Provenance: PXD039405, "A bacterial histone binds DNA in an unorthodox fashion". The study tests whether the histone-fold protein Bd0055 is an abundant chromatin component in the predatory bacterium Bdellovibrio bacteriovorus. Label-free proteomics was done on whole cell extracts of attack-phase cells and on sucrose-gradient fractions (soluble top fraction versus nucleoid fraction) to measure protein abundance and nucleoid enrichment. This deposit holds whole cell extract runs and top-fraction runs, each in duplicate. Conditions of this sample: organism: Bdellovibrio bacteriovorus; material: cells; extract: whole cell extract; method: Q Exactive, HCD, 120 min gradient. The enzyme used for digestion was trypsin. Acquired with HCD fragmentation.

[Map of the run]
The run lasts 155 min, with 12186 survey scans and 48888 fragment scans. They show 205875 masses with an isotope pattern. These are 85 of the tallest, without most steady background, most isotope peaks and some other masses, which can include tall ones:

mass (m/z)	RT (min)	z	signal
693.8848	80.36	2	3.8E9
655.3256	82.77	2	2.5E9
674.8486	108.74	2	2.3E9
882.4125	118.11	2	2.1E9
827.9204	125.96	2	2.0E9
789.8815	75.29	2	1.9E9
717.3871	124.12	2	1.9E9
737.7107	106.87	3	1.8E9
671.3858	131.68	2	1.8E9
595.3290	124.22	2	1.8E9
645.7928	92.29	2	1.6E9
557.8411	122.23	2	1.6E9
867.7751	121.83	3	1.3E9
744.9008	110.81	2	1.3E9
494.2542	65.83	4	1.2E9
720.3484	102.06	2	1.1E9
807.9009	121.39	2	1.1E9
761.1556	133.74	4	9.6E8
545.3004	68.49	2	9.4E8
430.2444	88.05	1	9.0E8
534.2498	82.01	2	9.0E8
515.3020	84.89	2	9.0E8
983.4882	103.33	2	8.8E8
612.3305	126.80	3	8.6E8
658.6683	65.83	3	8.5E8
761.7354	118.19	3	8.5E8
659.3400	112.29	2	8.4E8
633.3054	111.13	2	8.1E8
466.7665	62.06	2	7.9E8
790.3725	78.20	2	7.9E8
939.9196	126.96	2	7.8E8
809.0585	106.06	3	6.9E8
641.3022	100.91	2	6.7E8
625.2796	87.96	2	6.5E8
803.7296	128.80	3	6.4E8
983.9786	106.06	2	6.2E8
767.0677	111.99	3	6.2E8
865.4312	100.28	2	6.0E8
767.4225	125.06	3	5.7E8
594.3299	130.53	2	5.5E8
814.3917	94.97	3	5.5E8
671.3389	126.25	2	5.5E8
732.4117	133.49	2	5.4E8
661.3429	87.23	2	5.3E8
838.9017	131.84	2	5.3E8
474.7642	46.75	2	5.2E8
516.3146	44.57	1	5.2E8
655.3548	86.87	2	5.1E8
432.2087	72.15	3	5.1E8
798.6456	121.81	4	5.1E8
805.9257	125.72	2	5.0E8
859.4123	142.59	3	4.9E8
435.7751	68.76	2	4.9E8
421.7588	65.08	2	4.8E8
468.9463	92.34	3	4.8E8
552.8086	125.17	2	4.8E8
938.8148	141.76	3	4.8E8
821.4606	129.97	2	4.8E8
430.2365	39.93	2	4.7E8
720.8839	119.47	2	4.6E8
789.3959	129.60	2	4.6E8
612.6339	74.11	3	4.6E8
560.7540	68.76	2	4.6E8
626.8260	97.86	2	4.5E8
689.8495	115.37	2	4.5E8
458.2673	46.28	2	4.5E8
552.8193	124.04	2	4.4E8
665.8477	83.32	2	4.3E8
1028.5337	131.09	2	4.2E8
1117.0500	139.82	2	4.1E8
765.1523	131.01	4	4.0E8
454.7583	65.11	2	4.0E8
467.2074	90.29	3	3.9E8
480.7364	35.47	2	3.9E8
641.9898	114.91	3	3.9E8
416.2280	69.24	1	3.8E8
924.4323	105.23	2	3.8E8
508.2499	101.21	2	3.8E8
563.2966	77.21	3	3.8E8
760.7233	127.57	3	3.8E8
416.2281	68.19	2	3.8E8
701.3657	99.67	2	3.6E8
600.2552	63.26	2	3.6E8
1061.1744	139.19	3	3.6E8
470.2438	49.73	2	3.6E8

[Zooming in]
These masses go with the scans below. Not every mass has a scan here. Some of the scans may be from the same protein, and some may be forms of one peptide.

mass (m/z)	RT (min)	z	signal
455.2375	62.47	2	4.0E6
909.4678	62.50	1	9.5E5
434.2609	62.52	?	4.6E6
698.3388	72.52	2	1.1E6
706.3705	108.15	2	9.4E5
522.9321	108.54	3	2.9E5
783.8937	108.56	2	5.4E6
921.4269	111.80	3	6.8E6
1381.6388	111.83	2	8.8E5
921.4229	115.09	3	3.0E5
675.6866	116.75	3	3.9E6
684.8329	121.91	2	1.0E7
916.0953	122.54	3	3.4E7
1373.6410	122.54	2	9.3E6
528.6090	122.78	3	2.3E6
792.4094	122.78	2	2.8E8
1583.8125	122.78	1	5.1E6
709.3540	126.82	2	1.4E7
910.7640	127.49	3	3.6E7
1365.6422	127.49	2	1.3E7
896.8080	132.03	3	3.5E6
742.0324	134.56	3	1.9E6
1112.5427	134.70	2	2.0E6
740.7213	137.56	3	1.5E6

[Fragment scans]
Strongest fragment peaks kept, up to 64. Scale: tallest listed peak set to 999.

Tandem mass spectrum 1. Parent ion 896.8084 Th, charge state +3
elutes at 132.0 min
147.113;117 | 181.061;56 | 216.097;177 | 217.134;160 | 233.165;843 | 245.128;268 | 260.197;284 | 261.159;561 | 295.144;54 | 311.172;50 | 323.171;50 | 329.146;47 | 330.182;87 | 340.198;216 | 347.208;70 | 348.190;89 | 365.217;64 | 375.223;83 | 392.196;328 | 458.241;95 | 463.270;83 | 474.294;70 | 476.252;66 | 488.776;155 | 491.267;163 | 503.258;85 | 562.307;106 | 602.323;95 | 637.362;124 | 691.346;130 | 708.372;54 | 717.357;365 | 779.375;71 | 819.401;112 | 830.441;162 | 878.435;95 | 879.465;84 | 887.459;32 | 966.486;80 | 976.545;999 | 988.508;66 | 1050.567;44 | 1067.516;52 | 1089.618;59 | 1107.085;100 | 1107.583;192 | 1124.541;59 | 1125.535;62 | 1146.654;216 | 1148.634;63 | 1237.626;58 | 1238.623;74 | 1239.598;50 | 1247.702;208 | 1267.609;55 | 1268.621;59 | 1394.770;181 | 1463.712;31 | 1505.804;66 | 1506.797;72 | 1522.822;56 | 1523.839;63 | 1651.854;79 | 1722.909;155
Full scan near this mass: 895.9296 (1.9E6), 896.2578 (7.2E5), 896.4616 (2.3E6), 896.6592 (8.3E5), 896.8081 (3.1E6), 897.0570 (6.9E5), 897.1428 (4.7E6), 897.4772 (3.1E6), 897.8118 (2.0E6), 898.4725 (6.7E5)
Suggested sequence: not identified

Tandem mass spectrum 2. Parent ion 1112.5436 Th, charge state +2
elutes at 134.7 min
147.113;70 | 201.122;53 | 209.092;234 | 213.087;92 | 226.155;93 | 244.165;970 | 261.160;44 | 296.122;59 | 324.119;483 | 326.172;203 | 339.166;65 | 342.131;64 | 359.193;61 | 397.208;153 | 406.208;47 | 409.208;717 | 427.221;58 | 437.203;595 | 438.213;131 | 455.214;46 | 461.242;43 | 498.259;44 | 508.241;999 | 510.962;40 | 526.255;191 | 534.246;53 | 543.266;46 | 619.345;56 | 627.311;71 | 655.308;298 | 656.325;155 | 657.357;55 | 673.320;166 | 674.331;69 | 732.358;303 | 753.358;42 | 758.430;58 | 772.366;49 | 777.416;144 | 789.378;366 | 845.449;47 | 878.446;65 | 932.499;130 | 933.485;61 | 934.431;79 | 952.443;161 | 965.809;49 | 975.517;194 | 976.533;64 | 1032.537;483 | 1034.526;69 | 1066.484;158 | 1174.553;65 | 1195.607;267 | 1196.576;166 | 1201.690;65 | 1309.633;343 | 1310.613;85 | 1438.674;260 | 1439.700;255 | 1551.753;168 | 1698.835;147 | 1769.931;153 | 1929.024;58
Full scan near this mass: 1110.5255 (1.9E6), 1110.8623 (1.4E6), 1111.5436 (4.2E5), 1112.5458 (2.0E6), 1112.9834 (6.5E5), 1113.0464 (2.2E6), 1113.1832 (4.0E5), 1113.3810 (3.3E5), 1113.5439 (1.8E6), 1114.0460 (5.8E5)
Suggested sequence: EPDLAFLENYGPTGTFIDPK
Est. probability: 99%
Other candidates: nothing close
From: Uncharacterized protein (Bd1319, Q6MND9)
Peak annotations:
147.113;70 y1 | 201.122;53 unassigned | 209.092;234 b2-H2O | 213.087;92 int. PD | 226.155;93 y2-H2O | 244.165;970 y2 | 261.160;44 int. FL | 296.122;59 unassigned | 324.119;483 b3-H2O | 326.172;203 int. PDL | 339.166;65 unassigned | 342.131;64 b3 | 359.193;61 y3 | 397.208;153 int. PDLA | 406.208;47 unassigned | 409.208;717 unassigned | 427.221;58 a4 | 437.203;595 b4-H2O | 438.213;131 unassigned | 455.214;46 b4 | 461.242;43 int. AFLE | 498.259;44 a5 | 508.241;999 b5-H2O | 510.962;40 unassigned | 526.255;191 b5 | 534.246;53 unassigned | 543.266;46 unassigned | 619.345;56 y5 | 627.311;71 unassigned | 655.308;298 b6-H2O | 656.325;155 unassigned | 657.357;55 int. PDLAFL | 673.320;166 b6 | 674.331;69 unassigned | 732.358;303 unassigned | 753.358;42 unassigned | 758.430;58 unassigned | 772.366;49 unassigned | 777.416;144 y7 | 789.378;366 unassigned | 845.449;47 unassigned | 878.446;65 unassigned | 932.499;130 unassigned | 933.485;61 unassigned | 934.431;79 unassigned | 952.443;161 unassigned | 965.809;49 unassigned | 975.517;194 y9 | 976.533;64 unassigned | 1032.537;483 y10 | 1034.526;69 unassigned | 1066.484;158 unassigned | 1174.553;65 b10-H2O | 1195.607;267 y11 | 1196.576;166 unassigned | 1201.690;65 unassigned | 1309.633;343 y12 | 1310.613;85 unassigned | 1438.674;260 y13 | 1439.700;255 unassigned | 1551.753;168 y14 | 1698.835;147 y15 | 1769.931;153 unassigned | 1929.024;58 unassigned

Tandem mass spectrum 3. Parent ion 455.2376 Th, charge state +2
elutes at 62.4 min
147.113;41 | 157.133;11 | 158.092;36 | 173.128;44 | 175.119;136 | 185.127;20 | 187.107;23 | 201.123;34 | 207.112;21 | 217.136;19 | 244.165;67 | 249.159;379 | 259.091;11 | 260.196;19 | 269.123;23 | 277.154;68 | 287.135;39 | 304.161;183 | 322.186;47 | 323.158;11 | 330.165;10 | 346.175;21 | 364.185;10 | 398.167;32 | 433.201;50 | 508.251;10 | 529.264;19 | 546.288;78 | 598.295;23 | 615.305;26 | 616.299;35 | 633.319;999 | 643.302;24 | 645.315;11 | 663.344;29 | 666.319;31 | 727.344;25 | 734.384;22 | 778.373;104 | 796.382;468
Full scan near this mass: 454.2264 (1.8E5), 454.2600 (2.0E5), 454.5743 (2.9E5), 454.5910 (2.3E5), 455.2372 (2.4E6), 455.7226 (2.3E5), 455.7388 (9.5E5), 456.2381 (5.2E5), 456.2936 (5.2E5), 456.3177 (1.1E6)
Suggested sequence: IYSLEER
Est. probability: 95%
Other candidates: nothing close
From: Uncharacterized protein (Bd1319, Q6MND9)
Peak annotations:
147.113;41 unassigned | 157.133;11 unassigned | 158.092;36 y1-NH3 | 173.128;44 int. SL-CO | 175.119;136 y1 | 185.127;20 unassigned | 187.107;23 unassigned | 201.123;34 int. SL | 207.112;21 unassigned | 217.136;19 unassigned | 244.165;67 unassigned | 249.159;379 a2 | 259.091;11 int. EE | 260.196;19 unassigned | 269.123;23 unassigned | 277.154;68 b2 | 287.135;39 y2-NH3 | 304.161;183 y2 | 322.186;47 unassigned | 323.158;11 unassigned | 330.165;10 int. SLE | 346.175;21 b3-H2O | 364.185;10 b3 | 398.167;32 unassigned | 433.201;50 y3 | 508.251;10 unassigned | 529.264;19 y4-NH3 | 546.288;78 y4 | 598.295;23 unassigned | 615.305;26 y5-H2O | 616.299;35 unassigned | 633.319;999 y5 | 643.302;24 unassigned | 645.315;11 unassigned | 663.344;29 unassigned | 666.319;31 unassigned | 727.344;25 unassigned | 734.384;22 unassigned | 778.373;104 y6-H2O | 796.382;468 y6

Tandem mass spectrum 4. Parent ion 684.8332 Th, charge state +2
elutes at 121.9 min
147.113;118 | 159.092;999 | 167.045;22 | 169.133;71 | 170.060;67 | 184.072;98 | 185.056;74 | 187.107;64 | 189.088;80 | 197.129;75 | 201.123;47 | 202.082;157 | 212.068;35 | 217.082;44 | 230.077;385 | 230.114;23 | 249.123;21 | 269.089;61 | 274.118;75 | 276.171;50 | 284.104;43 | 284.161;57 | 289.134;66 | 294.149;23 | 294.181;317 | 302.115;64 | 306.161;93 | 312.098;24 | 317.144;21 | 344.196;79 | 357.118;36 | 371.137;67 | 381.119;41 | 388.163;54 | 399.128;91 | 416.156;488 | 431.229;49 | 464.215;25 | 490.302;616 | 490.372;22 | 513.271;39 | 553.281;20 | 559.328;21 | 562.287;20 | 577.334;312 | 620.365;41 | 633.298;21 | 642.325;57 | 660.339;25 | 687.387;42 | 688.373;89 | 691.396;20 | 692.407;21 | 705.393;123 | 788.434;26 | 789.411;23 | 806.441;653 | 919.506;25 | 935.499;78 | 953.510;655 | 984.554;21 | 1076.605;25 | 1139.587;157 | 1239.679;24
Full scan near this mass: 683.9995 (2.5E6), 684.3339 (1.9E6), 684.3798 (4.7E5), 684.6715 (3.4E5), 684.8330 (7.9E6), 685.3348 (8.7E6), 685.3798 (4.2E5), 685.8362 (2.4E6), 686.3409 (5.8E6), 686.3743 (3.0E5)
Suggested sequence: NDWFTQSPVFK
Est. probability: 99%
Other candidates: nothing close
From: Uncharacterized protein (Bd1319, Q6MND9)
Peak annotations:
147.113;118 y1 | 159.092;999 W immonium | 167.045;22 unassigned | 169.133;71 int. PV-CO | 170.060;67 unassigned | 184.072;98 unassigned | 185.056;74 unassigned | 187.107;64 unassigned | 189.088;80 unassigned | 197.129;75 int. PV | 201.123;47 unassigned | 202.082;157 a2 | 212.068;35 b2-H2O | 217.082;44 unassigned | 230.077;385 b2 | 230.114;23 int. TQ | 249.123;21 int. FT | 269.089;61 unassigned | 274.118;75 int. DW-CO | 276.171;50 y2-H2O | 284.104;43 unassigned | 284.161;57 int. SPV | 289.134;66 unassigned | 294.149;23 unassigned | 294.181;317 y2 | 302.115;64 int. DW | 306.161;93 unassigned | 312.098;24 unassigned | 317.144;21 int. TQS | 344.196;79 y6-H2O^2 | 357.118;36 unassigned | 371.137;67 unassigned | 381.119;41 unassigned | 388.163;54 a3 | 399.128;91 b3-NH3 | 416.156;488 b3 | 431.229;49 int. SPVF | 464.215;25 int. FTQS | 490.302;616 y4 | 490.372;22 unassigned | 513.271;39 unassigned | 553.281;20 unassigned | 559.328;21 y5-H2O | 562.287;20 unassigned | 577.334;312 y5 | 620.365;41 unassigned | 633.298;21 unassigned | 642.325;57 unassigned | 660.339;25 unassigned | 687.387;42 y6-H2O | 688.373;89 y6-NH3 | 691.396;20 unassigned | 692.407;21 unassigned | 705.393;123 y6 | 788.434;26 y7-H2O | 789.411;23 y7-NH3 | 806.441;653 y7 | 919.506;25 unassigned | 935.499;78 y8-H2O | 953.510;655 y8 | 984.554;21 unassigned | 1076.605;25 unassigned | 1139.587;157 y9 | 1239.679;24 unassigned

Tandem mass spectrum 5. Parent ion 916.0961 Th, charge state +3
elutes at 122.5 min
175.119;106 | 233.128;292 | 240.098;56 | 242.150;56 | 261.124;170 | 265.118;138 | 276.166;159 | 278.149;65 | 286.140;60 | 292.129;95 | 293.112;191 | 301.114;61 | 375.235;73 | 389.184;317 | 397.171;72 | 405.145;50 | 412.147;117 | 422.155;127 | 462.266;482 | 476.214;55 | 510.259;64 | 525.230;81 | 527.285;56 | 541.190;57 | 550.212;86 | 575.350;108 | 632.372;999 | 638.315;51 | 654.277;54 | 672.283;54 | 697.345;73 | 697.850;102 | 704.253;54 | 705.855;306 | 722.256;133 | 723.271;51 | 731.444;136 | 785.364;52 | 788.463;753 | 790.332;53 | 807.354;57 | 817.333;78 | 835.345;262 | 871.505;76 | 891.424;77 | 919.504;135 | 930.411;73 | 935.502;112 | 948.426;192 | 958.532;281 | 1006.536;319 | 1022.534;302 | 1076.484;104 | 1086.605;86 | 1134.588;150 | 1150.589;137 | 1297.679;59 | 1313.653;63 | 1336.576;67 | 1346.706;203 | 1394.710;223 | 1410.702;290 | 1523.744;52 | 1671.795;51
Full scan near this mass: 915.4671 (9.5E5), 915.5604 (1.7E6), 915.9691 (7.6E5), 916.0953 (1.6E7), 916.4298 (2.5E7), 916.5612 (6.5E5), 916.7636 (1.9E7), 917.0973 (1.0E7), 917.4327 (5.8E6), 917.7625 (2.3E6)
Suggested sequence: YEEQGDLIQMEPYQSM[+15.9949]GVGISVTR
Est. probability: 90%
Other candidates: YEEQGDLIQM[+15.9949]EPYQSMGVGISVTR, probability 5%
The peaks do not settle the modification site.
From: Uncharacterized protein (Bd2005, Q6MLK3)
Peak annotations (top candidate):
175.119;106 y1 | 233.128;292 int. PY-CO | 240.098;56 unassigned | 242.150;56 int. IQ | 261.124;170 int. PY | 265.118;138 a2 | 276.166;159 y2 | 278.149;65 unassigned | 286.140;60 int. GDL | 292.129;95 int. YQ | 293.112;191 b2 | 301.114;61 int. QGD | 375.235;73 y3 | 389.184;317 int. PYQ | 397.171;72 unassigned | 405.145;50 unassigned | 412.147;117 unassigned | 422.155;127 b3 | 462.266;482 y4 | 476.214;55 int. PYQS | 510.259;64 unassigned | 525.230;81 unassigned | 527.285;56 unassigned | 541.190;57 unassigned | 550.212;86 b4 | 575.350;108 y5 | 632.372;999 y6 | 638.315;51 unassigned | 654.277;54 unassigned | 672.283;54 unassigned | 697.345;73 y13-NH3^2 | 697.850;102 y13-NH3^2+i | 704.253;54 b6-H2O | 705.855;306 y13^2 | 722.256;133 b6 | 723.271;51 unassigned | 731.444;136 y7 | 785.364;52 unassigned | 788.463;753 y8 | 790.332;53 unassigned | 807.354;57 a7 | 817.333;78 b7-H2O | 835.345;262 b7 | 871.505;76 unassigned | 891.424;77 unassigned | 919.504;135 unassigned | 930.411;73 b8-H2O | 935.502;112 y9 | 948.426;192 b8 | 958.532;281 y10-CH4SO | 1006.536;319 unassigned | 1022.534;302 y10 | 1076.484;104 b9 | 1086.605;86 unassigned | 1134.588;150 unassigned | 1150.589;137 y11 | 1297.679;59 unassigned | 1313.653;63 y12 | 1336.576;67 b11 | 1346.706;203 y13-CH4SO | 1394.710;223 unassigned | 1410.702;290 y13 | 1523.744;52 unassigned | 1671.795;51 unassigned

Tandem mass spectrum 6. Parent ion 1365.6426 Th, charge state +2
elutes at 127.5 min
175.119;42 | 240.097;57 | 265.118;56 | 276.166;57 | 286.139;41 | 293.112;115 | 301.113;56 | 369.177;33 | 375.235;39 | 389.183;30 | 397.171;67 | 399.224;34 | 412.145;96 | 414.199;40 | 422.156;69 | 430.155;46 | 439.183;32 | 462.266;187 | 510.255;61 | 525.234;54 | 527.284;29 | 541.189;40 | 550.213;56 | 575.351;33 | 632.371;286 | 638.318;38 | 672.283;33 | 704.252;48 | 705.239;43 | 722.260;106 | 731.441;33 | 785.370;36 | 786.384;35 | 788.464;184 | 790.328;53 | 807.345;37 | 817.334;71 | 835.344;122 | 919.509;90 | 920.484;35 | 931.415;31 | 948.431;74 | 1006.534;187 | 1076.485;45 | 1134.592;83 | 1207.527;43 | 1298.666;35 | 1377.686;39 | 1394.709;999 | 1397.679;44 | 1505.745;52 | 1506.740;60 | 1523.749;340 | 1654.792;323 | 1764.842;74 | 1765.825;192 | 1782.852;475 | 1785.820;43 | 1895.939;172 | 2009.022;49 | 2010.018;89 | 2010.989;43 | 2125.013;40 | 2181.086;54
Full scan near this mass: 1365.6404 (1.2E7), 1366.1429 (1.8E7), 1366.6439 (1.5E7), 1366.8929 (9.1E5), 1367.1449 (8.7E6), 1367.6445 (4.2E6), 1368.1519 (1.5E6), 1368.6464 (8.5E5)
Compared with scan 5, the neutral mass is about 16.00 Da lighter. Shared peaks include scan 5's y1, y2, y3, y4, y5, y6, y7 and y8. Shifted by that mass: that scan's y9 to 919.509, y10 to 1006.534, y11 to 1134.592, y13 to 1394.709.
Suggested sequence: YEEQGDLIQMEPYQSMGVGISVTR
Est. probability: 99%
Other candidates: nothing close
From: Uncharacterized protein (Bd2005, Q6MLK3)
Peak annotations:
175.119;42 y1 | 240.097;57 unassigned | 265.118;56 a2 | 276.166;57 y2 | 286.139;41 int. GDL | 293.112;115 b2 | 301.113;56 int. QGD | 369.177;33 unassigned | 375.235;39 y3 | 389.183;30 int. PYQ | 397.171;67 unassigned | 399.224;34 int. GDLI | 412.145;96 unassigned | 414.199;40 int. QGDL | 422.156;69 b3 | 430.155;46 int. EQGD | 439.183;32 unassigned | 462.266;187 y4 | 510.255;61 unassigned | 525.234;54 unassigned | 527.284;29 unassigned | 541.189;40 unassigned | 550.213;56 b4 | 575.351;33 y5 | 632.371;286 y6 | 638.318;38 unassigned | 672.283;33 unassigned | 704.252;48 b6-H2O | 705.239;43 b6-NH3 | 722.260;106 b6 | 731.441;33 y7 | 785.370;36 unassigned | 786.384;35 unassigned | 788.464;184 y8 | 790.328;53 unassigned | 807.345;37 unassigned | 817.334;71 b7-H2O | 835.344;122 b7 | 919.509;90 y9 | 920.484;35 unassigned | 931.415;31 unassigned | 948.431;74 b8 | 1006.534;187 y10 | 1076.485;45 b9 | 1134.592;83 y11 | 1207.527;43 b10 | 1298.666;35 unassigned | 1377.686;39 y13-NH3 | 1394.709;999 y13 | 1397.679;44 unassigned | 1505.745;52 y14-H2O | 1506.740;60 y14-H2O+i | 1523.749;340 y14 | 1654.792;323 y15 | 1764.842;74 y16-H2O | 1765.825;192 y16-NH3 | 1782.852;475 y16 | 1785.820;43 unassigned | 1895.939;172 y17 | 2009.022;49 y18 | 2010.018;89 y18+i | 2010.989;43 unassigned | 2125.013;40 unassigned | 2181.086;54 y20

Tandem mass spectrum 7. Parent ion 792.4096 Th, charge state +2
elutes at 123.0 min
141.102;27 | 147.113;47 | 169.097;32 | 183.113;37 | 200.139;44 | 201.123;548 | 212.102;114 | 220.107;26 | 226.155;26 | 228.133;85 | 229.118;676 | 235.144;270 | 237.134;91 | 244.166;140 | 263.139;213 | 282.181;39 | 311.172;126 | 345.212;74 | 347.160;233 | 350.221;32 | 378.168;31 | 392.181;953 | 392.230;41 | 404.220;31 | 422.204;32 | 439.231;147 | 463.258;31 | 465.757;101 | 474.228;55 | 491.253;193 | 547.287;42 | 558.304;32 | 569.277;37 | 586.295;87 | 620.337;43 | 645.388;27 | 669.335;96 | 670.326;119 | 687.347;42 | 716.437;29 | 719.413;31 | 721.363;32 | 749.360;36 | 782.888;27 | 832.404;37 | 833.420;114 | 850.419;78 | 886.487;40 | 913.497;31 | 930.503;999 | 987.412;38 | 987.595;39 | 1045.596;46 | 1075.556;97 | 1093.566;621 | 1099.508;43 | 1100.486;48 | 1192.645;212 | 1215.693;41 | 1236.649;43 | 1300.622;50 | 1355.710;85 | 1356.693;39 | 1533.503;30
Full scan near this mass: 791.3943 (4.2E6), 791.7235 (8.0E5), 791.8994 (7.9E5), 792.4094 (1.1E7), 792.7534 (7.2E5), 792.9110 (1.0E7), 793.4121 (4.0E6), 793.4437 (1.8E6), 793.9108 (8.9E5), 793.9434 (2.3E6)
Suggested sequence: DIYVYPNVQFTPK
Est. probability: 99%
Other candidates: nothing close
From: Uncharacterized protein (Bd2005, Q6MLK3)
Peak annotations:
141.102;27 unassigned | 147.113;47 y1 | 169.097;32 unassigned | 183.113;37 unassigned | 200.139;44 int. VQ-CO | 201.123;548 a2 | 212.102;114 int. PN | 220.107;26 unassigned | 226.155;26 y2-H2O | 228.133;85 int. VQ | 229.118;676 b2 | 235.144;270 int. YV-CO | 237.134;91 unassigned | 244.166;140 y2 | 263.139;213 int. YV | 282.181;39 unassigned | 311.172;126 int. PNV | 345.212;74 y3 | 347.160;233 unassigned | 350.221;32 unassigned | 378.168;31 unassigned | 392.181;953 b3 | 392.230;41 unassigned | 404.220;31 unassigned | 422.204;32 unassigned | 439.231;147 int. PNVQ | 463.258;31 a4 | 465.757;101 y8^2 | 474.228;55 unassigned | 491.253;193 b4 | 547.287;42 y9^2 | 558.304;32 unassigned | 569.277;37 unassigned | 586.295;87 int. PNVQF | 620.337;43 y5 | 645.388;27 unassigned | 669.335;96 y11-H2O^2 | 670.326;119 unassigned | 687.347;42 int. PNVQFT | 716.437;29 unassigned | 719.413;31 y6 | 721.363;32 unassigned | 749.360;36 unassigned | 782.888;27 unassigned | 832.404;37 unassigned | 833.420;114 unassigned | 850.419;78 unassigned | 886.487;40 unassigned | 913.497;31 unassigned | 930.503;999 y8 | 987.412;38 unassigned | 987.595;39 unassigned | 1045.596;46 unassigned | 1075.556;97 y9-H2O | 1093.566;621 y9 | 1099.508;43 unassigned | 1100.486;48 unassigned | 1192.645;212 y10 | 1215.693;41 unassigned | 1236.649;43 unassigned | 1300.622;50 unassigned | 1355.710;85 y11 | 1356.693;39 unassigned | 1533.503;30 unassigned

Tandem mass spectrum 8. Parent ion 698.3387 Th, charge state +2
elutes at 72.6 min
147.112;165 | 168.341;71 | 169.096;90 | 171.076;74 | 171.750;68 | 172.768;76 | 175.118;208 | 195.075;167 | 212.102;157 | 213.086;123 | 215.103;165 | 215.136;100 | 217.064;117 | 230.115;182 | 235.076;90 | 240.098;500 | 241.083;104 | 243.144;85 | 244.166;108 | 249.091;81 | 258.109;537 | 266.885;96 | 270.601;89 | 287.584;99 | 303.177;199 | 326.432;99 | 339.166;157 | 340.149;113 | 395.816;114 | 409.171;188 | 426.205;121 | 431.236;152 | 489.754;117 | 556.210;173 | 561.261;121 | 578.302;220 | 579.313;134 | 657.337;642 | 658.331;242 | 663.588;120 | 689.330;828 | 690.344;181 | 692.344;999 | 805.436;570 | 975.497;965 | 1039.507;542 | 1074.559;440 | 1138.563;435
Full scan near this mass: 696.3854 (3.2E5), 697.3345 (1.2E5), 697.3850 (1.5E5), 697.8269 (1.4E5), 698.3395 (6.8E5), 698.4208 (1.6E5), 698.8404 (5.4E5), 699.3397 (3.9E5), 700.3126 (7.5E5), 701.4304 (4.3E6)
Suggested sequence: QEVSM[+15.9949]LNFQQR
Est. probability: 99%
Other candidates: nothing close
From: Uncharacterized protein (Bd1319, Q6MND9)
Peak annotations:
147.112;165 unassigned | 168.341;71 unassigned | 169.096;90 unassigned | 171.076;74 unassigned | 171.750;68 unassigned | 172.768;76 unassigned | 175.118;208 y1 | 195.075;167 unassigned | 212.102;157 unassigned | 213.086;123 unassigned | 215.103;165 unassigned | 215.136;100 unassigned | 217.064;117 int. SM[+15.9949]-H2O | 230.115;182 a2 | 235.076;90 int. SM[+15.9949] | 240.098;500 b2-H2O | 241.083;104 b2-NH3 | 243.144;85 unassigned | 244.166;108 unassigned | 249.091;81 unassigned | 258.109;537 b2 | 266.885;96 unassigned | 270.601;89 unassigned | 287.584;99 unassigned | 303.177;199 y2 | 326.432;99 unassigned | 339.166;157 b3-H2O | 340.149;113 b3-NH3 | 395.816;114 unassigned | 409.171;188 unassigned | 426.205;121 unassigned | 431.236;152 y3 | 489.754;117 unassigned | 556.210;173 unassigned | 561.261;121 unassigned | 578.302;220 y4 | 579.313;134 unassigned | 657.337;642 unassigned | 658.331;242 unassigned | 663.588;120 unassigned | 689.330;828 precursor-H2O^2 | 690.344;181 unassigned | 692.344;999 y5 | 805.436;570 y6 | 975.497;965 y8-CH4SO | 1039.507;542 y8 | 1074.559;440 y9-CH4SO | 1138.563;435 y9

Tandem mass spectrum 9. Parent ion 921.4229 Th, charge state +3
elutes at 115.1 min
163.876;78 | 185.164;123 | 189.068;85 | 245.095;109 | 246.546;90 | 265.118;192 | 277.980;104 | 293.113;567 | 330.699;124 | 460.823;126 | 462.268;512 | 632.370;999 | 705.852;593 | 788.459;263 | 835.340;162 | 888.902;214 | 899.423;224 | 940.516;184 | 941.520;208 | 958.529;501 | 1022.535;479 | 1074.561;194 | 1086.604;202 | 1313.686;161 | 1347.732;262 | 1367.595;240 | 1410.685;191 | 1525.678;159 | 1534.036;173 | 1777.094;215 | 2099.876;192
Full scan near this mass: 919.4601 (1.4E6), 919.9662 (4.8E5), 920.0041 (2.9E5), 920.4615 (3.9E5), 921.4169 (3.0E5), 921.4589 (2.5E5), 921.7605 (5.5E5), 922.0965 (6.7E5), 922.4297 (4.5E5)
Compared with scan 5, the neutral mass is about 15.98 Da heavier. The peaks in common include that scan's b2, b7, y4, y6, y8, y10, y13 and y13^2.
Suggested sequence: YEEQGDLIQM[+15.9949]EPYQSM[+15.9949]GVGISVTR
Est. probability: 90%
Other candidates: nothing close
From: Uncharacterized protein (Bd2005, Q6MLK3)
Peak annotations:
163.876;78 unassigned | 185.164;123 unassigned | 189.068;85 unassigned | 245.095;109 unassigned | 246.546;90 unassigned | 265.118;192 a2 | 277.980;104 unassigned | 293.113;567 b2 | 330.699;124 unassigned | 460.823;126 unassigned | 462.268;512 y4 | 632.370;999 y6 | 705.852;593 y13^2 | 788.459;263 y8 | 835.340;162 b7 | 888.902;214 unassigned | 899.423;224 y16-NH3^2 | 940.516;184 unassigned | 941.520;208 unassigned | 958.529;501 y10-CH4SO | 1022.535;479 y10 | 1074.561;194 unassigned | 1086.604;202 unassigned | 1313.686;161 unassigned | 1347.732;262 unassigned | 1367.595;240 unassigned | 1410.685;191 y13 | 1525.678;159 unassigned | 1534.036;173 unassigned | 1777.094;215 unassigned | 2099.876;192 unassigned

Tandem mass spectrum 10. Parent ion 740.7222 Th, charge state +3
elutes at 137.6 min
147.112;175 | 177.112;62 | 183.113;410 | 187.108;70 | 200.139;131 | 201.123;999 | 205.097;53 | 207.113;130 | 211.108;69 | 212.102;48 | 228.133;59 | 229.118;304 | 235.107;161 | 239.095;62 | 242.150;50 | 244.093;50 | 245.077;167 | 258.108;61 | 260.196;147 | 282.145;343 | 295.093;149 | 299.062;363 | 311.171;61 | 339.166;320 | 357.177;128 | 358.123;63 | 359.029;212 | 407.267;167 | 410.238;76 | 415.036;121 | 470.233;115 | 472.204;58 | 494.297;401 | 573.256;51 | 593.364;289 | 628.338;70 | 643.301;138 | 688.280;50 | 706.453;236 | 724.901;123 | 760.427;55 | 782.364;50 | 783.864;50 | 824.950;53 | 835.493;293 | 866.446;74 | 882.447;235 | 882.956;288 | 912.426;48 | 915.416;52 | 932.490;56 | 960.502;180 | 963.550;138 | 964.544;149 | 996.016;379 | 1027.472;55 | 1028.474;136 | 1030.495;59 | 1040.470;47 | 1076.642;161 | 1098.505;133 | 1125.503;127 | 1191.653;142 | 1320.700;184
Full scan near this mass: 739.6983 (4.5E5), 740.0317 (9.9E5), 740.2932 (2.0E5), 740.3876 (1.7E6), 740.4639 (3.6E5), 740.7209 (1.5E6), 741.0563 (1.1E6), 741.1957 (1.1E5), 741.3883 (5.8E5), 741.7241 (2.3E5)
Suggested sequence: none found

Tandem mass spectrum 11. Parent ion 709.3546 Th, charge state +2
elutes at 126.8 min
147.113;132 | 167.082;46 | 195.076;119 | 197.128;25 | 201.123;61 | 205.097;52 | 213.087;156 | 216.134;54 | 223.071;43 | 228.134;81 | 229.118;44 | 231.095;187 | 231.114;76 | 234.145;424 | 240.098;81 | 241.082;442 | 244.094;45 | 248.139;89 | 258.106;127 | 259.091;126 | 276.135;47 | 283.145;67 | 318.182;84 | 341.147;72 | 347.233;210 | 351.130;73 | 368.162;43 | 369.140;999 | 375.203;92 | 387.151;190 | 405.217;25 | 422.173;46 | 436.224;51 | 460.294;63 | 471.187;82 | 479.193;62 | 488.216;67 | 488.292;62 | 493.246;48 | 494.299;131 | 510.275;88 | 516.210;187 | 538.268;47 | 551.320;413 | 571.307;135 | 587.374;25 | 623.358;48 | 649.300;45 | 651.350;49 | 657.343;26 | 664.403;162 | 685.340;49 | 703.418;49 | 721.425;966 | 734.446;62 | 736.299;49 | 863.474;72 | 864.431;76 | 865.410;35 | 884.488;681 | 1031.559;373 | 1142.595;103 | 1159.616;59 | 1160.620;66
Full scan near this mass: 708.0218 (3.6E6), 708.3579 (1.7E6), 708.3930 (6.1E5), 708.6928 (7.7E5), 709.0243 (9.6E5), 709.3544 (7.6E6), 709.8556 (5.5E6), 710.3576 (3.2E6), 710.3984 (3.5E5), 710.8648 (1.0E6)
Suggested sequence: EEQFYGLGFLSK
Est. probability: 99%
Other candidates: nothing close
From: Uncharacterized protein (Bd1319, Q6MND9)
Peak annotations:
147.113;132 y1 | 167.082;46 unassigned | 195.076;119 unassigned | 197.128;25 unassigned | 201.123;61 int. LS | 205.097;52 int. GF | 213.087;156 unassigned | 216.134;54 y2-H2O | 223.071;43 unassigned | 228.134;81 int. GLG | 229.118;44 unassigned | 231.095;187 a2 | 231.114;76 unassigned | 234.145;424 y2 | 240.098;81 int. EQ-H2O | 241.082;442 b2-H2O | 244.094;45 unassigned | 248.139;89 int. QF-CO | 258.106;127 int. EQ | 259.091;126 b2 | 276.135;47 int. QF | 283.145;67 unassigned | 318.182;84 int. LGF | 341.147;72 unassigned | 347.233;210 y3 | 351.130;73 unassigned | 368.162;43 int. FYG | 369.140;999 b3-H2O | 375.203;92 int. GLGF | 387.151;190 b3 | 405.217;25 int. GFLS | 422.173;46 unassigned | 436.224;51 unassigned | 460.294;63 unassigned | 471.187;82 unassigned | 479.193;62 unassigned | 488.216;67 unassigned | 488.292;62 unassigned | 493.246;48 unassigned | 494.299;131 y4 | 510.275;88 unassigned | 516.210;187 b4-H2O | 538.268;47 unassigned | 551.320;413 y5 | 571.307;135 y10-H2O^2 | 587.374;25 unassigned | 623.358;48 unassigned | 649.300;45 unassigned | 651.350;49 unassigned | 657.343;26 unassigned | 664.403;162 y6 | 685.340;49 unassigned | 703.418;49 y7-H2O | 721.425;966 y7 | 734.446;62 unassigned | 736.299;49 b6-H2O | 863.474;72 unassigned | 864.431;76 unassigned | 865.410;35 unassigned | 884.488;681 y8 | 1031.559;373 y9 | 1142.595;103 y10-NH3 | 1159.616;59 y10 | 1160.620;66 y10+i

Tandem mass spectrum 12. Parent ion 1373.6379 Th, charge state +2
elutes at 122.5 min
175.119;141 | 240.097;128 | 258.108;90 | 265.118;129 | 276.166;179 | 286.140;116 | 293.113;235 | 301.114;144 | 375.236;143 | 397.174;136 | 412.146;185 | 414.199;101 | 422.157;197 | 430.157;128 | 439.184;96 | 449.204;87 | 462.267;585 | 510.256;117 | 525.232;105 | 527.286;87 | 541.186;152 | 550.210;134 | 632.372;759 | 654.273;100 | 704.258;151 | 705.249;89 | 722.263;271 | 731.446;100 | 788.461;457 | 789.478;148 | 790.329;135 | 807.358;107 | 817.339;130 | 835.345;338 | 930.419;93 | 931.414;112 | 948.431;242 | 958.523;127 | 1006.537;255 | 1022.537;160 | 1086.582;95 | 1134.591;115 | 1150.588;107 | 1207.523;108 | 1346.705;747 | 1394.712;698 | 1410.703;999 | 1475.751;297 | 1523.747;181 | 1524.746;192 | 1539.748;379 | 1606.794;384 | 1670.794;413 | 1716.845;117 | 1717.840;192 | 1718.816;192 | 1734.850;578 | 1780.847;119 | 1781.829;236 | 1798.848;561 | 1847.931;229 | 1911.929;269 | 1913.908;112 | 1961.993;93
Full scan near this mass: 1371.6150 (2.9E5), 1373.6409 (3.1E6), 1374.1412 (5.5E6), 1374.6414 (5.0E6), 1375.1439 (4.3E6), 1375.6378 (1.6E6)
Same neutral mass as scan 5, in a different charge state and at about the same time. Recurring here: that scan's y3, y4, y6, y7, y8, y10, y11 and y13.
Suggested sequence: YEEQGDLIQMEPYQSM[+15.9949]GVGISVTR
Est. probability: 98%
Other candidates: nothing close
From: Uncharacterized protein (Bd2005, Q6MLK3)
Peak annotations:
175.119;141 y1 | 240.097;128 int. EQ-H2O | 258.108;90 int. EQ | 265.118;129 a2 | 276.166;179 y2 | 286.140;116 int. GDL | 293.113;235 b2 | 301.114;144 int. QGD | 375.236;143 y3 | 397.174;136 unassigned | 412.146;185 unassigned | 414.199;101 int. QGDL | 422.157;197 b3 | 430.157;128 int. EQGD | 439.184;96 unassigned | 449.204;87 unassigned | 462.267;585 y4 | 510.256;117 unassigned | 525.232;105 unassigned | 527.286;87 unassigned | 541.186;152 unassigned | 550.210;134 b4 | 632.372;759 y6 | 654.273;100 unassigned | 704.258;151 b6-H2O | 705.249;89 unassigned | 722.263;271 b6 | 731.446;100 y7 | 788.461;457 y8 | 789.478;148 unassigned | 790.329;135 unassigned | 807.358;107 unassigned | 817.339;130 b7-H2O | 835.345;338 b7 | 930.419;93 b8-H2O | 931.414;112 unassigned | 948.431;242 b8 | 958.523;127 unassigned | 1006.537;255 unassigned | 1022.537;160 y10 | 1086.582;95 y11-CH4SO | 1134.591;115 unassigned | 1150.588;107 y11 | 1207.523;108 b10 | 1346.705;747 y13-CH4SO | 1394.712;698 unassigned | 1410.703;999 y13 | 1475.751;297 y14-CH4SO | 1523.747;181 unassigned | 1524.746;192 unassigned | 1539.748;379 y14 | 1606.794;384 y15-CH4SO | 1670.794;413 y15 | 1716.845;117 unassigned | 1717.840;192 unassigned | 1718.816;192 unassigned | 1734.850;578 y16-CH4SO | 1780.847;119 y16-H2O | 1781.829;236 y16-NH3 | 1798.848;561 y16 | 1847.931;229 y17-CH4SO | 1911.929;269 y17 | 1913.908;112 unassigned | 1961.993;93 unassigned

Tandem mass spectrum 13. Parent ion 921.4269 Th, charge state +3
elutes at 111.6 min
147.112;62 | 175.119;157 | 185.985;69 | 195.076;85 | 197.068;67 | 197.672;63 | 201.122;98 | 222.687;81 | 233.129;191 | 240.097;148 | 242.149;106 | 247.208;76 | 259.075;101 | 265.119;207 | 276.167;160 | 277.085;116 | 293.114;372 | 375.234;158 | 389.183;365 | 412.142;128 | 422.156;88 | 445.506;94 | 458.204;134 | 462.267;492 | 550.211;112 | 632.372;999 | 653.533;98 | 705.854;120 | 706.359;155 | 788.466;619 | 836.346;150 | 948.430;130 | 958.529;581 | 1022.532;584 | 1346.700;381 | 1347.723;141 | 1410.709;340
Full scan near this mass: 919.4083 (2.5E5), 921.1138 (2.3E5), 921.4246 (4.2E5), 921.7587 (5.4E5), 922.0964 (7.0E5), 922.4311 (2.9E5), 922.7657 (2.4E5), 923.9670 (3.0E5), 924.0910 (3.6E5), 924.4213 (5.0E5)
The same precursor as scan 9, but 3 min earlier. Recurring here: scan 9's b2, y4, y6, y8, y10, y13 and y13^2.
Suggested sequence: YEEQGDLIQM[+15.9949]EPYQSM[+15.9949]GVGISVTR
Est. probability: 99%
Other candidates: nothing close
From: Uncharacterized protein (Bd2005, Q6MLK3)
Peak annotations:
147.112;62 unassigned | 175.119;157 y1 | 185.985;69 unassigned | 195.076;85 unassigned | 197.068;67 unassigned | 197.672;63 unassigned | 201.122;98 int. IS | 222.687;81 unassigned | 233.129;191 unassigned | 240.097;148 unassigned | 242.149;106 int. IQ | 247.208;76 unassigned | 259.075;101 int. M[+15.9949]E-H2O | 265.119;207 a2 | 276.167;160 y2 | 277.085;116 int. M[+15.9949]E | 293.114;372 b2 | 375.234;158 y3 | 389.183;365 int. IQM[+15.9949] | 412.142;128 unassigned | 422.156;88 b3 | 445.506;94 unassigned | 458.204;134 unassigned | 462.267;492 y4 | 550.211;112 b4 | 632.372;999 y6 | 653.533;98 unassigned | 705.854;120 y13^2 | 706.359;155 y13^2+i | 788.466;619 y8 | 836.346;150 unassigned | 948.430;130 b8 | 958.529;581 y10-CH4SO | 1022.532;584 y10 | 1346.700;381 y13-CH4SO | 1347.723;141 unassigned | 1410.709;340 y13

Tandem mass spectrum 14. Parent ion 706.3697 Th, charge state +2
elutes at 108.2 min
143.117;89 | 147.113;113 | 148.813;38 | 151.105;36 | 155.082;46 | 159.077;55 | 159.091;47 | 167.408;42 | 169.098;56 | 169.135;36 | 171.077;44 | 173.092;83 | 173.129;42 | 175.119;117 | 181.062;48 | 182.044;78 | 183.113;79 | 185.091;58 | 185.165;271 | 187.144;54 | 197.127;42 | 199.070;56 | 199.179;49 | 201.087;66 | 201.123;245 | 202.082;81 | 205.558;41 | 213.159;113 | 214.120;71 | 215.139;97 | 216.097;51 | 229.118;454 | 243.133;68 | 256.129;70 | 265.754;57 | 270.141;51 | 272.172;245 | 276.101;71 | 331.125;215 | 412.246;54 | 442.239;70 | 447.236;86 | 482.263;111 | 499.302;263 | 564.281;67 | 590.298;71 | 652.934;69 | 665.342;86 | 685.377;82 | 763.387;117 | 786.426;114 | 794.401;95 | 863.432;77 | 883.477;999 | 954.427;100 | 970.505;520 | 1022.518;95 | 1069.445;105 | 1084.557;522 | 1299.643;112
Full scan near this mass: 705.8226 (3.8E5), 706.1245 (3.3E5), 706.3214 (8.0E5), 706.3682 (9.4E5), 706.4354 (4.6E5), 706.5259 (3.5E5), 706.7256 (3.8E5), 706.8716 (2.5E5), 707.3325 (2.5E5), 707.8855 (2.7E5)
Suggested sequence: IDVNSPTWGGLPR
Est. probability: 99%
Other candidates: nothing close
From: Hydroxamate siderophore receptor FhuE (fhuE, P16869, Escherichia coli)
Peak annotations:
143.117;89 unassigned | 147.113;113 unassigned | 148.813;38 unassigned | 151.105;36 unassigned | 155.082;46 unassigned | 159.077;55 unassigned | 159.091;47 W immonium | 167.408;42 unassigned | 169.098;56 unassigned | 169.135;36 unassigned | 171.077;44 unassigned | 173.092;83 unassigned | 173.129;42 unassigned | 175.119;117 y1 | 181.062;48 unassigned | 182.044;78 unassigned | 183.113;79 unassigned | 185.091;58 int. SP | 185.165;271 unassigned | 187.144;54 unassigned | 197.127;42 unassigned | 199.070;56 unassigned | 199.179;49 unassigned | 201.087;66 unassigned | 201.123;245 a2 | 202.082;81 int. NS | 205.558;41 unassigned | 213.159;113 unassigned | 214.120;71 int. VN | 215.139;97 unassigned | 216.097;51 unassigned | 229.118;454 b2 | 243.133;68 unassigned | 256.129;70 unassigned | 265.754;57 unassigned | 270.141;51 unassigned | 272.172;245 y2 | 276.101;71 unassigned | 331.125;215 unassigned | 412.246;54 unassigned | 442.239;70 y8^2 | 447.236;86 unassigned | 482.263;111 unassigned | 499.302;263 y5 | 564.281;67 unassigned | 590.298;71 unassigned | 652.934;69 unassigned | 665.342;86 unassigned | 685.377;82 y6 | 763.387;117 unassigned | 786.426;114 y7 | 794.401;95 unassigned | 863.432;77 unassigned | 883.477;999 y8 | 954.427;100 unassigned | 970.505;520 y9 | 1022.518;95 unassigned | 1069.445;105 unassigned | 1084.557;522 y10 | 1299.643;112 unassigned

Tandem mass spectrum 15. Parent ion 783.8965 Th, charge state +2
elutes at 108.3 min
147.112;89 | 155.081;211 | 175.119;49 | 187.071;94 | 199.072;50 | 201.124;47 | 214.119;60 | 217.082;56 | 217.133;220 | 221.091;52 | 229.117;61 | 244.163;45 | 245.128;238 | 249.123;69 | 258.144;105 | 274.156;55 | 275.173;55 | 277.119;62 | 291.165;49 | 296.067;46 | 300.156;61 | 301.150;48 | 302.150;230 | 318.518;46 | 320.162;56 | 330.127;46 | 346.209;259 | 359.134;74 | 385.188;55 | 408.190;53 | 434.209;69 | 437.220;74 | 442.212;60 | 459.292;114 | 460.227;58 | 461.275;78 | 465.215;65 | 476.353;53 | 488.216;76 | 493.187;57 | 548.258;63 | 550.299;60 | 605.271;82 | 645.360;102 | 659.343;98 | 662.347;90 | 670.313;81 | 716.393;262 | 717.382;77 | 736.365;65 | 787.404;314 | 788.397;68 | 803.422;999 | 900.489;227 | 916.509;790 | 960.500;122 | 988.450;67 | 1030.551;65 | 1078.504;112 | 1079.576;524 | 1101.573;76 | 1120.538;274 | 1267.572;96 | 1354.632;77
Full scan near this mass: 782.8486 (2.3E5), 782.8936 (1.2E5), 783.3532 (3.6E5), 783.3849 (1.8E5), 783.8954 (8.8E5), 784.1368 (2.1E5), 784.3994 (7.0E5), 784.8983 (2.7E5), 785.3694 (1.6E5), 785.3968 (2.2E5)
Suggested sequence: GEGPFYLSAGEIAQK
Est. probability: 99%
Other candidates: nothing close
From: Uncharacterized protein (Bd1319, Q6MND9)
Peak annotations:
147.112;89 y1 | 155.081;211 int. GP | 175.119;49 unassigned | 187.071;94 b2 | 199.072;50 unassigned | 201.124;47 int. LS | 214.119;60 unassigned | 217.082;56 unassigned | 217.133;220 int. PF-CO | 221.091;52 unassigned | 229.117;61 unassigned | 244.163;45 unassigned | 245.128;238 int. PF | 249.123;69 unassigned | 258.144;105 y2-NH3 | 274.156;55 unassigned | 275.173;55 y2 | 277.119;62 unassigned | 291.165;49 unassigned | 296.067;46 unassigned | 300.156;61 int. GEI | 301.150;48 unassigned | 302.150;230 int. GPF | 318.518;46 unassigned | 320.162;56 unassigned | 330.127;46 unassigned | 346.209;259 y3 | 359.134;74 unassigned | 385.188;55 unassigned | 408.190;53 int. PFY | 434.209;69 unassigned | 437.220;74 unassigned | 442.212;60 unassigned | 459.292;114 y4 | 460.227;58 unassigned | 461.275;78 unassigned | 465.215;65 int. GPFY | 476.353;53 unassigned | 488.216;76 b5 | 493.187;57 unassigned | 548.258;63 unassigned | 550.299;60 unassigned | 605.271;82 unassigned | 645.360;102 y6 | 659.343;98 unassigned | 662.347;90 y12^2 | 670.313;81 unassigned | 716.393;262 y7 | 717.382;77 unassigned | 736.365;65 unassigned | 787.404;314 unassigned | 788.397;68 unassigned | 803.422;999 y8 | 900.489;227 unassigned | 916.509;790 y9 | 960.500;122 unassigned | 988.450;67 unassigned | 1030.551;65 unassigned | 1078.504;112 unassigned | 1079.576;524 y10 | 1101.573;76 unassigned | 1120.538;274 unassigned | 1267.572;96 unassigned | 1354.632;77 unassigned
Probable second peptide in the scan: VNSFC[+57.0215]EELQNSLK (2+, m/z 784.37): b2 214.119, b3 301.150, y4 461.275, y8 960.500, y11 1354.632

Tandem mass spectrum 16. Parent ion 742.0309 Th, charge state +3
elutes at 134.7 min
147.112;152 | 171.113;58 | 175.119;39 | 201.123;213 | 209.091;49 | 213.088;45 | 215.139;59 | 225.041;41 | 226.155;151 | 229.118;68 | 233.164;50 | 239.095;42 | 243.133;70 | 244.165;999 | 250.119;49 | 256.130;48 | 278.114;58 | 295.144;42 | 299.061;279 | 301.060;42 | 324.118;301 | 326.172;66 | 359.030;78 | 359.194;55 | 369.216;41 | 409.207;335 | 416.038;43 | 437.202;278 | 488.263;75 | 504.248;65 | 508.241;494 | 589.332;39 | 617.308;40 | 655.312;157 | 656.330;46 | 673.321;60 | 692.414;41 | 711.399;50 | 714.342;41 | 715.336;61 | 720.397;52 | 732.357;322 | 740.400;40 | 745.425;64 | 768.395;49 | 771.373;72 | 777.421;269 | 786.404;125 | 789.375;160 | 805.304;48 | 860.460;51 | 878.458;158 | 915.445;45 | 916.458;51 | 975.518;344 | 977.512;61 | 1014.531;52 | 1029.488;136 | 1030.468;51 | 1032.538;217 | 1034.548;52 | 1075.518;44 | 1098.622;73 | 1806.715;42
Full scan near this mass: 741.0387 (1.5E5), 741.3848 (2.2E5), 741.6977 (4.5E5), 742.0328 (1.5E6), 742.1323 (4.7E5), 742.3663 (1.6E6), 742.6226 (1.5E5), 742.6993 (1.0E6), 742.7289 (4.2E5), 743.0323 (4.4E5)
Same neutral mass as scan 2, in a different charge state and at about the same time. Recurring here: that scan's b6, y1, y2, y3, y7, y9 and y10.
Suggested sequence: EPDLAFLENYGPTGTFIDPK
Est. probability: 99%
Other candidates: nothing close
From: Uncharacterized protein (Bd1319, Q6MND9)
Peak annotations:
147.112;152 y1 | 171.113;58 unassigned | 175.119;39 unassigned | 201.123;213 int. DL-CO | 209.091;49 b2-H2O | 213.088;45 int. PD | 215.139;59 int. LE-CO | 225.041;41 unassigned | 226.155;151 y2-H2O | 229.118;68 int. DL | 233.164;50 unassigned | 239.095;42 unassigned | 243.133;70 int. LE | 244.165;999 y2 | 250.119;49 int. NY-CO | 256.130;48 int. GPT | 278.114;58 int. NY | 295.144;42 unassigned | 299.061;279 unassigned | 301.060;42 unassigned | 324.118;301 b3-H2O | 326.172;66 int. PDL | 359.030;78 unassigned | 359.194;55 y3 | 369.216;41 unassigned | 409.207;335 unassigned | 416.038;43 unassigned | 437.202;278 b4-H2O | 488.263;75 y9^2 | 504.248;65 int. FLEN | 508.241;494 b5-H2O | 589.332;39 unassigned | 617.308;40 unassigned | 655.312;157 b6-H2O | 656.330;46 unassigned | 673.321;60 b6 | 692.414;41 unassigned | 711.399;50 unassigned | 714.342;41 unassigned | 715.336;61 unassigned | 720.397;52 y6 | 732.357;322 unassigned | 740.400;40 unassigned | 745.425;64 unassigned | 768.395;49 b7-H2O | 771.373;72 unassigned | 777.421;269 y7 | 786.404;125 b7 | 789.375;160 unassigned | 805.304;48 unassigned | 860.460;51 y8-H2O | 878.458;158 y8 | 915.445;45 b8 | 916.458;51 unassigned | 975.518;344 y9 | 977.512;61 unassigned | 1014.531;52 y10-H2O | 1029.488;136 b9 | 1030.468;51 unassigned | 1032.538;217 y10 | 1034.548;52 unassigned | 1075.518;44 unassigned | 1098.622;73 unassigned | 1806.715;42 unassigned

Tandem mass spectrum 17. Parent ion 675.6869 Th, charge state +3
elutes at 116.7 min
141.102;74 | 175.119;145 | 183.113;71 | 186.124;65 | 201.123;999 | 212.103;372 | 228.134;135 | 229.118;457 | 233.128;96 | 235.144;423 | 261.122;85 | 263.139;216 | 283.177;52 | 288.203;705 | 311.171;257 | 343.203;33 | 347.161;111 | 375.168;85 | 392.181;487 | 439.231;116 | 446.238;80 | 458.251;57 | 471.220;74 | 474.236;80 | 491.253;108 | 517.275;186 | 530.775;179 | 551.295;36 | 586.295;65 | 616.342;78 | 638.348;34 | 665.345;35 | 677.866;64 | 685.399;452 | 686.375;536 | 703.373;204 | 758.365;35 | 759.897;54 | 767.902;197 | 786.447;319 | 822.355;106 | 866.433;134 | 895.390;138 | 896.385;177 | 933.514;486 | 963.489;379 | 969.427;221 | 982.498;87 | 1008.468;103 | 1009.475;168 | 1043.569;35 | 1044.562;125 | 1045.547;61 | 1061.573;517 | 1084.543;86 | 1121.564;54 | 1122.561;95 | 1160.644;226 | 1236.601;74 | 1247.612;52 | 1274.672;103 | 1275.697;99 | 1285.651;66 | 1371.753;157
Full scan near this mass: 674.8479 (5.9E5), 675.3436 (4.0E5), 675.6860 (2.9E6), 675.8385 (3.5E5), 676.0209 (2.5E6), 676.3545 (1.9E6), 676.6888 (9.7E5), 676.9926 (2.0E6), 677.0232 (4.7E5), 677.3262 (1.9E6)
Against scan 7, the neutral mass is about 441.23 Da heavier. Shared peaks include scan 7's b2, b3 and b4. Shifted by that mass: that scan's y2 to 685.399 (y5 here), y3 to 786.447 (y6 here), y5 to 1061.573 (y8 here), y6 to 1160.644 (y9 here), y8 to 1371.753 (y11 here).
Suggested sequence: DIYVYPNVQFTPK[+57.0215]DIR
Est. probability: 70%
Other candidates: something else, probability 30%
From: Uncharacterized protein (Bd2005, Q6MLK3), if the peptide is right
Peak annotations:
141.102;74 unassigned | 175.119;145 y1 | 183.113;71 unassigned | 186.124;65 unassigned | 201.123;999 a2 | 212.103;372 int. PN | 228.134;135 int. VQ | 229.118;457 b2 | 233.128;96 int. YP-CO | 235.144;423 int. YV-CO | 261.122;85 int. YP | 263.139;216 int. YV | 283.177;52 int. PK[+57.0215] | 288.203;705 y2 | 311.171;257 int. PNV | 343.203;33 y5^2 | 347.161;111 unassigned | 375.168;85 int. YPN | 392.181;487 b3 | 439.231;116 int. PNVQ | 446.238;80 unassigned | 458.251;57 y7-H2O^2 | 471.220;74 unassigned | 474.236;80 int. VYPN | 491.253;108 b4 | 517.275;186 unassigned | 530.775;179 unassigned | 551.295;36 unassigned | 586.295;65 int. PNVQF | 616.342;78 unassigned | 638.348;34 unassigned | 665.345;35 unassigned | 677.866;64 y11-NH3^2 | 685.399;452 y5 | 686.375;536 y11^2 | 703.373;204 unassigned | 758.365;35 unassigned | 759.897;54 unassigned | 767.902;197 y12^2 | 786.447;319 y6 | 822.355;106 unassigned | 866.433;134 unassigned | 895.390;138 unassigned | 896.385;177 unassigned | 933.514;486 y7 | 963.489;379 unassigned | 969.427;221 unassigned | 982.498;87 unassigned | 1008.468;103 unassigned | 1009.475;168 unassigned | 1043.569;35 y8-H2O | 1044.562;125 unassigned | 1045.547;61 unassigned | 1061.573;517 y8 | 1084.543;86 unassigned | 1121.564;54 unassigned | 1122.561;95 unassigned | 1160.644;226 y9 | 1236.601;74 unassigned | 1247.612;52 unassigned | 1274.672;103 y10 | 1275.697;99 unassigned | 1285.651;66 unassigned | 1371.753;157 y11

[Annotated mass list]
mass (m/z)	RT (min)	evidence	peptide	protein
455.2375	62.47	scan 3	IYSLEER	Uncharacterized protein (Q6MND9)
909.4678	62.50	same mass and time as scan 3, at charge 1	IYSLEER	Uncharacterized protein (Q6MND9)
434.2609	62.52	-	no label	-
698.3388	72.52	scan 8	QEVSM[+15.9949]LNFQQR	Uncharacterized protein (Q6MND9)
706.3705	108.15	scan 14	IDVNSPTWGGLPR	fhuE
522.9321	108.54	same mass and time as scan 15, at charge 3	GEGPFYLSAGEIAQK	Uncharacterized protein (Q6MND9)
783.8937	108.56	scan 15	GEGPFYLSAGEIAQK	Uncharacterized protein (Q6MND9)
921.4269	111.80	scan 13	YEEQGDLIQM[+15.9949]EPYQSM[+15.9949]GVGISVTR	Uncharacterized protein (Q6MLK3)
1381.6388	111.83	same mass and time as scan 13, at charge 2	YEEQGDLIQM[+15.9949]EPYQSM[+15.9949]GVGISVTR	Uncharacterized protein (Q6MLK3)
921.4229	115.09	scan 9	YEEQGDLIQM[+15.9949]EPYQSM[+15.9949]GVGISVTR	Uncharacterized protein (Q6MLK3)
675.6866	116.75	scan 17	DIYVYPNVQFTPK[+57.0215]DIR (uncertain)	Uncharacterized protein (Q6MLK3), if the peptide is right
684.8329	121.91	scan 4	NDWFTQSPVFK	Uncharacterized protein (Q6MND9)
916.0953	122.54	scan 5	YEEQGDLIQMEPYQSM[+15.9949]GVGISVTR (site uncertain)	Uncharacterized protein (Q6MLK3)
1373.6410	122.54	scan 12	YEEQGDLIQMEPYQSM[+15.9949]GVGISVTR	Uncharacterized protein (Q6MLK3)
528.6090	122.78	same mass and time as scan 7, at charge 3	DIYVYPNVQFTPK	Uncharacterized protein (Q6MLK3)
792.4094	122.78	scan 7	DIYVYPNVQFTPK	Uncharacterized protein (Q6MLK3)
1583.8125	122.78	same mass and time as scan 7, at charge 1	DIYVYPNVQFTPK	Uncharacterized protein (Q6MLK3)
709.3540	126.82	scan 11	EEQFYGLGFLSK	Uncharacterized protein (Q6MND9)
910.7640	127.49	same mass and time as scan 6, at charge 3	YEEQGDLIQMEPYQSMGVGISVTR	Uncharacterized protein (Q6MLK3)
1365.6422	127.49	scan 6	YEEQGDLIQMEPYQSMGVGISVTR	Uncharacterized protein (Q6MLK3)
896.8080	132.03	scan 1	no label	-
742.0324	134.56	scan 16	EPDLAFLENYGPTGTFIDPK	Uncharacterized protein (Q6MND9)
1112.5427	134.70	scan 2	EPDLAFLENYGPTGTFIDPK	Uncharacterized protein (Q6MND9)
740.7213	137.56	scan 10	no label	-

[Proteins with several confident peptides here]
- Scans 2, 3, 4, 8, 11, 15 and 16: 6 peptides of Uncharacterized protein (Bd1319, Q6MND9). These scans cover residues 37-47, 61-67, 170-181, 247-277 and 281-295 of its 310 residues.
- Scans 5, 6, 7, 9, 12 and 13: 2 peptides of Uncharacterized protein (Bd2005, Q6MLK3). These scans cover residues 271-307 of its 325 residues. Scan 17 may belong here too.